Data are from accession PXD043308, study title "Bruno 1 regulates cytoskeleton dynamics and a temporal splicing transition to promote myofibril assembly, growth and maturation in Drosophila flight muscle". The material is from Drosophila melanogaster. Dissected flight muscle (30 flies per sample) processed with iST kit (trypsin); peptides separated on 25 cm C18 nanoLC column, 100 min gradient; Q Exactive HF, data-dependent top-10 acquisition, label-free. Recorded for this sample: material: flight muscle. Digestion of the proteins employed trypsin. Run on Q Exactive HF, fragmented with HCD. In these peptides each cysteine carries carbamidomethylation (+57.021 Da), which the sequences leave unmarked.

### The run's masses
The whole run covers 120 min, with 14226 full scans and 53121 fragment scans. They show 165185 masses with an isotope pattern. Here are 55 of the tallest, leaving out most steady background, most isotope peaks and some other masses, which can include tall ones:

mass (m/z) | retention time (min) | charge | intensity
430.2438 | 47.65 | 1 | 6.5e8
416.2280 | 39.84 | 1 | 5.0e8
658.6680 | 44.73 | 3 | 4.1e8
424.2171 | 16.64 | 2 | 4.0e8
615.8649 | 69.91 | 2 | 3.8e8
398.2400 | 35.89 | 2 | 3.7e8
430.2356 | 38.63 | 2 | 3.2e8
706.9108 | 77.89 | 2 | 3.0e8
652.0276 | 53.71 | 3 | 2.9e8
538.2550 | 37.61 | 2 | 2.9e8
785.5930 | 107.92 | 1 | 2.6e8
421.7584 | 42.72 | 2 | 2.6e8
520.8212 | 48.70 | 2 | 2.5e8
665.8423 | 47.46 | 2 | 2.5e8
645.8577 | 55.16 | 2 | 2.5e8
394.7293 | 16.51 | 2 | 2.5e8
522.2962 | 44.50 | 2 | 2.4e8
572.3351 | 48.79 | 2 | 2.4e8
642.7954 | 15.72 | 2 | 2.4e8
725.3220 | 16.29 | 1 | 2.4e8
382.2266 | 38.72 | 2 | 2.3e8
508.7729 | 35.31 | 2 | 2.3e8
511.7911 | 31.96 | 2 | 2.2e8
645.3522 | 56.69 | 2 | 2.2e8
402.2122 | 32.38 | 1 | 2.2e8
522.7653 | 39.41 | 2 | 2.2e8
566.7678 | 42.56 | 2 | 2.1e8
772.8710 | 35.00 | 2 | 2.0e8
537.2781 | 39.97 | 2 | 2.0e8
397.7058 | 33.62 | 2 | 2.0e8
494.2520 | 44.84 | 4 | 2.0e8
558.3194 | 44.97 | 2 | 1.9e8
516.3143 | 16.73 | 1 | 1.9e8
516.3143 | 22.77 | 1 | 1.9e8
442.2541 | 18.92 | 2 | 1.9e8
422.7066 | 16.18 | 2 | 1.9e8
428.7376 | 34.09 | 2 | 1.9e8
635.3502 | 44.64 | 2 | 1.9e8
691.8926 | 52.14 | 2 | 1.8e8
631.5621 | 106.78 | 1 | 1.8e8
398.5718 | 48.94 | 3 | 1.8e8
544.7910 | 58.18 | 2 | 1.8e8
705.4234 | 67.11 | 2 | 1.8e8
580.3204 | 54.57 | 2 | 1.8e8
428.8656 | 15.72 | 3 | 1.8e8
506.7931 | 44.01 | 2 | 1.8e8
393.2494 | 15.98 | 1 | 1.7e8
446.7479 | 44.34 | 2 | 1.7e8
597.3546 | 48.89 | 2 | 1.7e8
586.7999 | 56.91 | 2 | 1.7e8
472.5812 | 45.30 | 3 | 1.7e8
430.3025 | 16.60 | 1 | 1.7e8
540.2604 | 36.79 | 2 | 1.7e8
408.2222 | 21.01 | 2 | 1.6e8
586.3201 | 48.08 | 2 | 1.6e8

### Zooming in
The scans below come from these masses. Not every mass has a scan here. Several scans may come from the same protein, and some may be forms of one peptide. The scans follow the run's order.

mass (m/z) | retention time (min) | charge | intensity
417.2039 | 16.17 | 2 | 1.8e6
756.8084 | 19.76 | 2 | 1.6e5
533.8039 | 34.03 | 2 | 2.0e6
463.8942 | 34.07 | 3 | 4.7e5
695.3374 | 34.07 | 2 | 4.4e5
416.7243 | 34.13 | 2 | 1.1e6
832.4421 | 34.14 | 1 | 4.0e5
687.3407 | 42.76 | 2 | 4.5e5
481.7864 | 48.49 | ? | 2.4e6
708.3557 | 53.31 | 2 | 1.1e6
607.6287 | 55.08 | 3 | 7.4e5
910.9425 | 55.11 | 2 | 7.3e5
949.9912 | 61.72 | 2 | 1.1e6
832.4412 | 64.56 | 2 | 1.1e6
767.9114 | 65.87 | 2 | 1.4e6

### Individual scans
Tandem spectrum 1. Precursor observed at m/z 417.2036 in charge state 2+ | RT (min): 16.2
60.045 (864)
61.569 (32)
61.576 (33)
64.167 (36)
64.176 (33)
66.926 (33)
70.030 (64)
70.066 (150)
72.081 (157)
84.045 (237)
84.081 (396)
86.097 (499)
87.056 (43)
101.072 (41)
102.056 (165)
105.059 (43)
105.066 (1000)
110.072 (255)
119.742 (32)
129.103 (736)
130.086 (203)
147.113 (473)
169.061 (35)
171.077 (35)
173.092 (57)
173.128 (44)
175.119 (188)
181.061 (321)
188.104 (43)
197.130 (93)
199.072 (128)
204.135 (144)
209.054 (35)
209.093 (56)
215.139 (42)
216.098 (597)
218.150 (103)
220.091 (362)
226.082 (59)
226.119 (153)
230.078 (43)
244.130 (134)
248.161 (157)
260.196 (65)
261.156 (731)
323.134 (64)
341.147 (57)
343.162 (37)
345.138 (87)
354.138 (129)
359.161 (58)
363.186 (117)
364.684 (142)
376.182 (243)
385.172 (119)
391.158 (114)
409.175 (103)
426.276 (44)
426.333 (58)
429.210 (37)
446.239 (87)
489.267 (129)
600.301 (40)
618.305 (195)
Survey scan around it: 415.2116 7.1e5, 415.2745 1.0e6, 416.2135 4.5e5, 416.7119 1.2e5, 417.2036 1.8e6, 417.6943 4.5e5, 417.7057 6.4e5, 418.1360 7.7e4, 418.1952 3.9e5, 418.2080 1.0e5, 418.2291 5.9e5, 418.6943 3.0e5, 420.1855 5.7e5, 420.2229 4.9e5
Suggested sequence: SQEIDNK (prob. 98%)
Source protein: Kinesin heavy chain (Khc, P17210)
Fragment ions:
60.045,a1
84.045,imm(E-H2O)
84.081,imm(K-NH3)
86.097,imm(L/I)
87.056,imm(N)
101.072,imm(Q)
102.056,imm(E)
129.103,y1-H2O
130.086,y1-NH3
147.113,y1
188.104,a2
199.072,b2-NH3
216.098,b2
230.078,int. DN
244.130,y2-NH3
261.156,y2
343.162,int. IDN
345.138,b3
359.161,y3-NH3
364.684,y6-H2O++
376.182,y3
489.267,y4
600.301,y5-H2O
618.305,y5

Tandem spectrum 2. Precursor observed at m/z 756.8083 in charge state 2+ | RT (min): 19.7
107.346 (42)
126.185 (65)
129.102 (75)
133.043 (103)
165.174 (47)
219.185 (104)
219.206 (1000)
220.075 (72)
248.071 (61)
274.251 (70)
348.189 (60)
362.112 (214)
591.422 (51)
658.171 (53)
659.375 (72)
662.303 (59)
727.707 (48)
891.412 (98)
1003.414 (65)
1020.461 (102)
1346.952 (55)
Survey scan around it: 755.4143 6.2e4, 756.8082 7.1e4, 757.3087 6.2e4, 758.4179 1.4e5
Suggested sequence: CSNMETQQADSNK (prob. 99%)
Source protein: Kinesin heavy chain (Khc, P17210)
Fragment ions:
129.102,y1-H2O
133.043,a1
220.075,a2
248.071,b2
348.189,y3
362.112,b3
662.303,y6
891.412,y8
1003.414,y9-NH3
1020.461,y9

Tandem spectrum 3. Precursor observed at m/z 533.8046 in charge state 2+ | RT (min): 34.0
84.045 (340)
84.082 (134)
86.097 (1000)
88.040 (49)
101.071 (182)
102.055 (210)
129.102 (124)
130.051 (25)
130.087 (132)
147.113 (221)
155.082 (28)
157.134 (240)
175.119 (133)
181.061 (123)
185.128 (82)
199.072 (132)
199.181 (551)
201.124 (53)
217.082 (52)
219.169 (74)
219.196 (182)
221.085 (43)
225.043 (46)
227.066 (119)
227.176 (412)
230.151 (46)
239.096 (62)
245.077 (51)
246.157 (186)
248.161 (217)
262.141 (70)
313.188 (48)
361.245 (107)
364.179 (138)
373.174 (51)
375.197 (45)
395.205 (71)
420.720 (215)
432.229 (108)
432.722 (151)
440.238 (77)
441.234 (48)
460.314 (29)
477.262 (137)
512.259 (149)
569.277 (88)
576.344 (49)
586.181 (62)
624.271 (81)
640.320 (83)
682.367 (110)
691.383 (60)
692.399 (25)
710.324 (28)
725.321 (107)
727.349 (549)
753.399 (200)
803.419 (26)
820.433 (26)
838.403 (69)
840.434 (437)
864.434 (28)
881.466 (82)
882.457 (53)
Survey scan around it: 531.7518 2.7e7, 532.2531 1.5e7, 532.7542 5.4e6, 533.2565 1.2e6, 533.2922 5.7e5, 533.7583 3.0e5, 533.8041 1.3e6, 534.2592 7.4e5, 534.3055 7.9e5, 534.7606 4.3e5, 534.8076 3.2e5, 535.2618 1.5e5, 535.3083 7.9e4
Suggested sequence: LLISQHEAR (prob. 99%)
Source protein: Kinesin heavy chain (Khc, P17210)
Fragment ions:
84.045,imm(E-H2O)
86.097,imm(L/I)
101.071,imm(Q)
102.055,imm(E)
175.119,y1
199.181,a2
201.124,int. IS
227.176,b2
246.157,y2
364.179,y6++
375.197,y3
420.720,y7++
477.262,y8++
512.259,y4
640.320,y5
710.324,y6-NH3
727.349,y6
840.434,y7

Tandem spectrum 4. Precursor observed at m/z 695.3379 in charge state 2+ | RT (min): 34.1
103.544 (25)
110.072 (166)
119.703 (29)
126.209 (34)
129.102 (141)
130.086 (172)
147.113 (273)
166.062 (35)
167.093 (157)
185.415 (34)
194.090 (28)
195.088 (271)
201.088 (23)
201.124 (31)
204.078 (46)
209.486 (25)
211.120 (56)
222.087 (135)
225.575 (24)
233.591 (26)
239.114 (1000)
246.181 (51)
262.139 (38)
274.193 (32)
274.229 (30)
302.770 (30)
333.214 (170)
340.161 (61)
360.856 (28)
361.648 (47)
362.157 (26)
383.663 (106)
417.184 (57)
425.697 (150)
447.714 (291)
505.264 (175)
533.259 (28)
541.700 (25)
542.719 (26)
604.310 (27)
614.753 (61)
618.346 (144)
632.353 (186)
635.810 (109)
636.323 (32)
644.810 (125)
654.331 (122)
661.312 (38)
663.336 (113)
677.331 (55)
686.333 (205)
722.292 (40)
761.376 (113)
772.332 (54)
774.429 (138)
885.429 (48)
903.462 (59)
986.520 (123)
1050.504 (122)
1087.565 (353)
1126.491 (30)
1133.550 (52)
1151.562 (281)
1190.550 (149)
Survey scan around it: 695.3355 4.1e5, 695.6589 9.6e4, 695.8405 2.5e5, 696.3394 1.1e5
Suggested sequence: THTM[+15.9949]EGVIGDSVK (prob. 99%)
Source protein: Kinesin heavy chain (Khc, P17210)
Fragment ions:
110.072,imm(H)
129.102,y1-H2O
130.086,y1-NH3
147.113,y1
211.120,a2
239.114,b2
246.181,y2
333.214,y3
340.161,b3
505.264,y5
618.346,y6
635.810,y12-H2O++
644.810,y12++
663.336,precursor-CH4SO++
686.333,precursor-H2O++
772.332,b7
774.429,y8
885.429,b8
986.520,y10-CH4SO
1050.504,y10
1087.565,y11-CH4SO
1126.491,b11-H2O
1133.550,y11-H2O
1151.562,y11

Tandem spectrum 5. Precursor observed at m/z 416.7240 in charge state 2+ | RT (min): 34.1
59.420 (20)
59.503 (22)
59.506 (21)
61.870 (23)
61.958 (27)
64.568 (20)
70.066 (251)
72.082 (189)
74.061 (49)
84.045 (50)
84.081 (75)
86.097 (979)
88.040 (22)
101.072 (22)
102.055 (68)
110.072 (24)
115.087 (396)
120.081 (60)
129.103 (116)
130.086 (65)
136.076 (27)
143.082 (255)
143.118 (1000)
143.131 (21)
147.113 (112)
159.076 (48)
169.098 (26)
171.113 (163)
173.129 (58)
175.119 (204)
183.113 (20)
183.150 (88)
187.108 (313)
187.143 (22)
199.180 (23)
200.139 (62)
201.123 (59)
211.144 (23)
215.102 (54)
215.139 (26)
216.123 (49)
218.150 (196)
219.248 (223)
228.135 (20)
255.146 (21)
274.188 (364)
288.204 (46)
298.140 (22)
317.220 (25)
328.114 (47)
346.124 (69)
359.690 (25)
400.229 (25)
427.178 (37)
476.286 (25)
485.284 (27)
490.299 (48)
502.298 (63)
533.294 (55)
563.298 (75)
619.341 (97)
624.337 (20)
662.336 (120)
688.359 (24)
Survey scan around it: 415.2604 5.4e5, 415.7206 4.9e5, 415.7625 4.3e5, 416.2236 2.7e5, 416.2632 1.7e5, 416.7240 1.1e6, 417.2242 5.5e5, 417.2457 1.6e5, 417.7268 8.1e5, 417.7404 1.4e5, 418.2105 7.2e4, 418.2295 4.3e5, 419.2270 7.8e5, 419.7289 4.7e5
Suggested sequence: GLEDTVAK (prob. 98%)
Source protein: Kinesin heavy chain (Khc, P17210)
Fragment ions:
72.082,imm(V)
74.061,imm(T)
84.045,imm(E-H2O)
84.081,imm(K-NH3)
86.097,imm(L/I)
88.040,imm(D)
102.055,imm(E)
129.103,y1-H2O
130.086,y1-NH3
143.118,a2
147.113,y1
171.113,b2
200.139,y2-H2O
201.123,y2-NH3
218.150,y2
317.220,y3
328.114,int. EDT-H2O
346.124,int. EDT
533.294,y5
662.336,y6

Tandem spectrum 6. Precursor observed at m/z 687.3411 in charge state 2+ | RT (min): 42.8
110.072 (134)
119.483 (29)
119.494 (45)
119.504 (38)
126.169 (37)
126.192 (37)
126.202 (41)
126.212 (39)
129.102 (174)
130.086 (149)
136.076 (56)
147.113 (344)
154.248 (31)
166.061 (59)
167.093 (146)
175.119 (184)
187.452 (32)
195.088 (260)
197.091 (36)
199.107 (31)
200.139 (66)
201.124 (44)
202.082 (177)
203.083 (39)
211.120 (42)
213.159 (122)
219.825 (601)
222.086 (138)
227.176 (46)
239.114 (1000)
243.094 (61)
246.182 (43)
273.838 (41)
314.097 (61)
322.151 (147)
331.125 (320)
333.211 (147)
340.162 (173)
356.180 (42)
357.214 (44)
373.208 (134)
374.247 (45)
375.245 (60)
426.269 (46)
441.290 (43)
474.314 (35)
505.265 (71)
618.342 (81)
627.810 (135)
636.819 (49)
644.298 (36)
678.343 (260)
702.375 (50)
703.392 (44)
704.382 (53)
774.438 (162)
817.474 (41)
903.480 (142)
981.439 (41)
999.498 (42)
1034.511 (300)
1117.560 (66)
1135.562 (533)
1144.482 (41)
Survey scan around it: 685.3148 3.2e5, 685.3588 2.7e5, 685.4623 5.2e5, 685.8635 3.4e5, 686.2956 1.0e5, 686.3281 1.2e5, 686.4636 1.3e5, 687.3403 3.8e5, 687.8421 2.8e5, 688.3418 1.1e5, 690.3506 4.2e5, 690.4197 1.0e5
Relative to scan 4, this peptide measures about 15.99 Da lighter. Shared peaks include scan 4's b2, b3, y1, y2, y3, y5, y6 and y8. Shifted by that mass, divided by the ion's charge: that scan's y10 to 1034.511, y11 to 1135.562, y12++ to 636.819.
Suggested sequence: THTMEGVIGDSVK (prob. 99%)
Source protein: Kinesin heavy chain (Khc, P17210)
Fragment ions:
110.072,imm(H)
129.102,y1-H2O
130.086,y1-NH3
147.113,y1
211.120,a2
213.159,int. VI
239.114,b2
246.182,y2
322.151,b3-H2O
333.211,y3
340.162,b3
505.265,y5
618.342,y6
627.810,y12-H2O++
636.819,y12++
678.343,precursor-H2O++
774.438,y8
903.480,y9
1034.511,y10
1117.560,y11-H2O
1135.562,y11

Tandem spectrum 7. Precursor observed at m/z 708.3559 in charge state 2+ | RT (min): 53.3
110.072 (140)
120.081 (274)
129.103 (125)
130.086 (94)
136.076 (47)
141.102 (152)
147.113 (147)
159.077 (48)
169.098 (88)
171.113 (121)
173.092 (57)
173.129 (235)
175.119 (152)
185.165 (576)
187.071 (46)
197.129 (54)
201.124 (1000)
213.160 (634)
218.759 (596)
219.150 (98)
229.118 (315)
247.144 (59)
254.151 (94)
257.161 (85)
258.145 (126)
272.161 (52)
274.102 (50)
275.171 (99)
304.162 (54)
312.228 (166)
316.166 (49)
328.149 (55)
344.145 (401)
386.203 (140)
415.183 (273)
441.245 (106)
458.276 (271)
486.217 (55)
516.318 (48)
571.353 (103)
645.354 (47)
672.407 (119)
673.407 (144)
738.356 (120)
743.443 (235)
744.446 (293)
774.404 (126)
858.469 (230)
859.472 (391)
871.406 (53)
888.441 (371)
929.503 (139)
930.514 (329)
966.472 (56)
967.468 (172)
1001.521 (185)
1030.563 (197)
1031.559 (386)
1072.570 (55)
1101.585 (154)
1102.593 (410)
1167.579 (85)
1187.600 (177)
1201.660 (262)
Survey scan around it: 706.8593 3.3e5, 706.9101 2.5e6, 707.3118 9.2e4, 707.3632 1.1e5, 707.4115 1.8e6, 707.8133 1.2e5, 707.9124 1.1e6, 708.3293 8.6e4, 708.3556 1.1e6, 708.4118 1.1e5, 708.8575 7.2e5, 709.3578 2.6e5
Suggested sequence: DIDALNEELQQK (prob. 99%)
Source protein: Kinesin heavy chain (Khc, P17210)
Fragment ions:
129.103,y1-H2O
130.086,y1-NH3
147.113,y1
201.124,a2
229.118,b2
257.161,y2-H2O
258.145,y2-NH3
275.171,y2
344.145,b3
386.203,y3-NH3
415.183,b4
486.217,int. LNEE
516.318,y4
645.354,y5
774.404,y6
871.406,y7-NH3
888.441,y7
1001.521,y8
1072.570,y9
1187.600,y10
Probable co-eluting peptide: LVVATADATLPVSR, 2+, precursor 706.91. Ions: y1 175.119, b2 213.160, b3 312.228, y4 458.276, y5 571.353, y6 672.407, y7 743.443, y8 858.469, y9 929.503, y11 1101.585

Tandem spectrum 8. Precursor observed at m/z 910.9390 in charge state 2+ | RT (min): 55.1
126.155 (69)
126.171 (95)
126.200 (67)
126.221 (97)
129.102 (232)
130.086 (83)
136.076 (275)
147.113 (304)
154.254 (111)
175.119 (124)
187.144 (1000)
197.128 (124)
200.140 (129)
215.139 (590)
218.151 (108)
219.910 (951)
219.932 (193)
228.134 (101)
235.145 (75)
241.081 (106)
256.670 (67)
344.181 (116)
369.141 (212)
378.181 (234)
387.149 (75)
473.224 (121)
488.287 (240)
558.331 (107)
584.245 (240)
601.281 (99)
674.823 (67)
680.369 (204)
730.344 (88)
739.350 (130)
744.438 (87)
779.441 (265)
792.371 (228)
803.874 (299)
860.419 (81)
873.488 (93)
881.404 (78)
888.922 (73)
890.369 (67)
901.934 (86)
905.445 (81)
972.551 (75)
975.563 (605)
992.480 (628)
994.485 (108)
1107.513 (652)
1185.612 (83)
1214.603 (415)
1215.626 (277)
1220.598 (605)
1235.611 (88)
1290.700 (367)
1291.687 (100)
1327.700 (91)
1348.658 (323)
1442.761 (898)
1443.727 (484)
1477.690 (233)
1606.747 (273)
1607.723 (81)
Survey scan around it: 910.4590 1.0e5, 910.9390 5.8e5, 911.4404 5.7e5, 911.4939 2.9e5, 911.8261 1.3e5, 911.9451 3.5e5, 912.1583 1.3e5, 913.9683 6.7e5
Suggested sequence: TLEEQIDSLREECAK (prob. 99%)
Source protein: Kinesin heavy chain (Khc, P17210)
Fragment ions:
129.102,y1-H2O
130.086,y1-NH3
147.113,y1
187.144,a2
197.128,b2-H2O
200.140,y2-H2O
215.139,b2
218.151,y2
344.181,b3
369.141,int. EEQ-H2O
378.181,y3
387.149,int. EEQ
473.224,b4
584.245,b5-NH3
601.281,b5
674.823,y11++
730.344,y12-H2O++
739.350,y12++
792.371,y6
803.874,y13++
860.419,y14++
901.934,precursor-H2O++
905.445,y7
992.480,y8
1107.513,y9
1185.612,b10
1220.598,y10
1348.658,y11
1477.690,y12
1606.747,y13

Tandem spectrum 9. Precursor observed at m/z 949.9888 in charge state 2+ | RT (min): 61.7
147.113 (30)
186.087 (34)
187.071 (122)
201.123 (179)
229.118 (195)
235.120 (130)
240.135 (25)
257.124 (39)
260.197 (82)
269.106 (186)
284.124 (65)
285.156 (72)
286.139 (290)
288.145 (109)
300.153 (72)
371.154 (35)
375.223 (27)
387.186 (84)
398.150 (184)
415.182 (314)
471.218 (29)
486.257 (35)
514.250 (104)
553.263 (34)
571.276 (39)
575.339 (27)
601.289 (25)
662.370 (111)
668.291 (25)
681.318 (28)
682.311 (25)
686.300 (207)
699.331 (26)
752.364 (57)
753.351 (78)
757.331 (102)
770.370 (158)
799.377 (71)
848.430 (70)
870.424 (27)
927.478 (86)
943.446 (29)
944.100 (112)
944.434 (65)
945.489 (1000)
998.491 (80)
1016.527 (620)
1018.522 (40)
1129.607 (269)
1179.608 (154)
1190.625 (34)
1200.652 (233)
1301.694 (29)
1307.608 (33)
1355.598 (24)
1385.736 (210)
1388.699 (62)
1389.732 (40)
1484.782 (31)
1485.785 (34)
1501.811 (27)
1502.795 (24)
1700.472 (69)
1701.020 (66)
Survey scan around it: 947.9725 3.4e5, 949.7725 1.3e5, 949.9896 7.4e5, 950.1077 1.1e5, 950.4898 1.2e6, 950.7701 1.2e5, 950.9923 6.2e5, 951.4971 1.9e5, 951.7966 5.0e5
Suggested sequence: DLGEVGQAIAPGESSIDLK (prob. 99%)
Source protein: Kinesin heavy chain (Khc, P17210)
Fragment ions:
147.113,y1
186.087,int. GQ
187.071,int. GE
201.123,a2
229.118,b2
257.124,int. GQA
260.197,y2
284.124,int. PGE
285.156,int. VGQ
286.139,b3
300.153,int. LGE
371.154,int. PGES
375.223,y3
387.186,a4
415.182,b4
486.257,a5
514.250,b5
553.263,b6-H2O
571.276,b6
575.339,y5
662.370,y6
681.318,b7-H2O
699.331,b7
752.364,b8-H2O
770.370,b8
848.430,y8
927.478,y9-H2O
945.489,y9
1016.527,y10
1129.607,y11
1200.652,y12
1307.608,b14-NH3
1385.736,y14
1484.782,y15
1485.785,y15 isotope

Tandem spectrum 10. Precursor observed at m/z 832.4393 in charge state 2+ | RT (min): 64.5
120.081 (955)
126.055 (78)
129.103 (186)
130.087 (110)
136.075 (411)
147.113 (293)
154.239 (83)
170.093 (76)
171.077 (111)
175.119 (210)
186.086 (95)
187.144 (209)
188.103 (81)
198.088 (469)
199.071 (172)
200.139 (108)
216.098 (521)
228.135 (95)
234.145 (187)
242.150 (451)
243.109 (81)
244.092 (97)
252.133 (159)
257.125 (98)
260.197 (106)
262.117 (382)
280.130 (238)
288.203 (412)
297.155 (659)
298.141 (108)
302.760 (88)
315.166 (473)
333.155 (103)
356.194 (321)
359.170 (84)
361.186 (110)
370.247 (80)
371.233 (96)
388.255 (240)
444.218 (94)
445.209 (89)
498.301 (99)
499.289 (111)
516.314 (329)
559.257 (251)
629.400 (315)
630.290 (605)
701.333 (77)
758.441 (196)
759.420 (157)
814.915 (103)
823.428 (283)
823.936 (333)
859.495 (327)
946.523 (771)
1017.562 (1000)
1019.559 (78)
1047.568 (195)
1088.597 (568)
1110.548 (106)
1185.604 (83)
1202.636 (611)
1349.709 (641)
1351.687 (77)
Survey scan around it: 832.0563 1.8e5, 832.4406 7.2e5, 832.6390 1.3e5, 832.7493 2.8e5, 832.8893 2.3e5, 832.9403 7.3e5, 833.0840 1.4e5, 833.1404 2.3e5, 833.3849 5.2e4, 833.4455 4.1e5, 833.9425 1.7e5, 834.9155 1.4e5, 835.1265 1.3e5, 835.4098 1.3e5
Suggested sequence: QSVFNAASTELQQLK (prob. 99%)
Source protein: Kinesin heavy chain (Khc, P17210)
Fragment ions:
120.081,imm(F)
129.103,y1-H2O
130.087,y1-NH3
147.113,y1
186.086,int. NA
188.103,a2
198.088,b2-H2O
199.071,b2-NH3
216.098,b2
242.150,int. LQ
257.125,int. QQ
260.197,y2
262.117,int. FN
297.155,b3-H2O
298.141,b3-NH3
315.166,b3
333.155,int. FNA
361.186,int. VFN
370.247,y3-H2O
371.233,y3-NH3
388.255,y3
445.209,b4-NH3
498.301,y4-H2O
499.289,y4-NH3
516.314,y4
559.257,b5-NH3
629.400,y5
630.290,b6-NH3
701.333,b7-NH3
758.441,y6
823.428,precursor-H2O++
823.936,precursor-H2O++ isotope
859.495,y7
946.523,y8
1017.562,y9
1088.597,y10
1185.604,y11-NH3
1202.636,y11
1349.709,y12

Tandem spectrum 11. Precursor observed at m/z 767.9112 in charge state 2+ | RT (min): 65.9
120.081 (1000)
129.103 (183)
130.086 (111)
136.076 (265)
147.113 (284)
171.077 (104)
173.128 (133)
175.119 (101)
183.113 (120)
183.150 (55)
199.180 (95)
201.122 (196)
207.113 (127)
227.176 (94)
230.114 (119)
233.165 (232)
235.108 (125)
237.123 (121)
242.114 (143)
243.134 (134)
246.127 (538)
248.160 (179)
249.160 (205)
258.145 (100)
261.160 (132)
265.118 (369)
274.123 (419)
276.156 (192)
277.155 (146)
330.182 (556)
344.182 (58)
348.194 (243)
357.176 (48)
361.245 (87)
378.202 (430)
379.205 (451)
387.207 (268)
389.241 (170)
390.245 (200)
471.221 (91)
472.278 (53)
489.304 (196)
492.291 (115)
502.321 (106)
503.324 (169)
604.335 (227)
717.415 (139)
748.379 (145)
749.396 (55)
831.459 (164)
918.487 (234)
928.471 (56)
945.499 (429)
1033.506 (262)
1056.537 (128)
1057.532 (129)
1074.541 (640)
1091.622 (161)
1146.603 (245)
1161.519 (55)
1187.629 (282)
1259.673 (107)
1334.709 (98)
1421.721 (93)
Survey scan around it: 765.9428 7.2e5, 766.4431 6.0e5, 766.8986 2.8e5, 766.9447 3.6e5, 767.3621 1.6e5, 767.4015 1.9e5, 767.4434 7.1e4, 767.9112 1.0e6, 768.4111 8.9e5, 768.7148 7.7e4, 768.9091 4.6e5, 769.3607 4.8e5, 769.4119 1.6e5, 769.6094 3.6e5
Suggested sequence: ISFLENNLDQLTK (prob. 99%)
Source protein: Kinesin heavy chain (Khc, P17210)
Fragment ions:
120.081,imm(F)
129.103,y1-H2O
130.086,y1-NH3
147.113,y1
173.128,a2
183.113,b2-H2O
201.122,b2
207.113,int. SF-CO
233.165,int. FL-CO
235.108,int. SF
243.134,int. LE
248.160,y2
261.160,int. FL
330.182,b3-H2O
348.194,b3
357.176,int. LEN
361.245,y3
471.221,int. LENN
472.278,y4-NH3
489.304,y4
604.335,y5
717.415,y6
831.459,y7
928.471,y8-NH3
945.499,y8
1056.537,y9-H2O
1057.532,y9-H2O isotope
1074.541,y9
1187.629,y10
1334.709,y11
1421.721,y12

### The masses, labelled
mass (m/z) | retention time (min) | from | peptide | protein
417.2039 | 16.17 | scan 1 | SQEIDNK | Khc
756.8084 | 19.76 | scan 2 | CSNMETQQADSNK | Khc
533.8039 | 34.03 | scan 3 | LLISQHEAR | Khc
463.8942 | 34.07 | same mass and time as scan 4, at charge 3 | THTM[+15.9949]EGVIGDSVK | Khc
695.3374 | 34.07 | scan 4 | THTM[+15.9949]EGVIGDSVK | Khc
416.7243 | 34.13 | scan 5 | GLEDTVAK | Khc
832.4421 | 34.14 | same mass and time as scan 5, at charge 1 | GLEDTVAK | Khc
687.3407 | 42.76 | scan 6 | THTMEGVIGDSVK | Khc
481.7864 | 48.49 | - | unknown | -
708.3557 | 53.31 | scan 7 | DIDALNEELQQK | Khc
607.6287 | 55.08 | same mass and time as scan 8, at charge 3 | TLEEQIDSLREECAK | Khc
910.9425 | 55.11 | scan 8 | TLEEQIDSLREECAK | Khc
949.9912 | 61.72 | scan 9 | DLGEVGQAIAPGESSIDLK | Khc
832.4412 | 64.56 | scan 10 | QSVFNAASTELQQLK | Khc
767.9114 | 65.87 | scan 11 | ISFLENNLDQLTK | Khc

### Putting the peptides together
- Scans 1, 2, 3, 4, 5, 6, 7, 8, 9, 10 and 11: 10 peptides of Kinesin heavy chain (Khc, P17210). These scans cover residues 99-111, 522-528, 531-557, 577-595, 632-644, 658-666, 683-697, 805-812 and 854-866 of its 975 residues.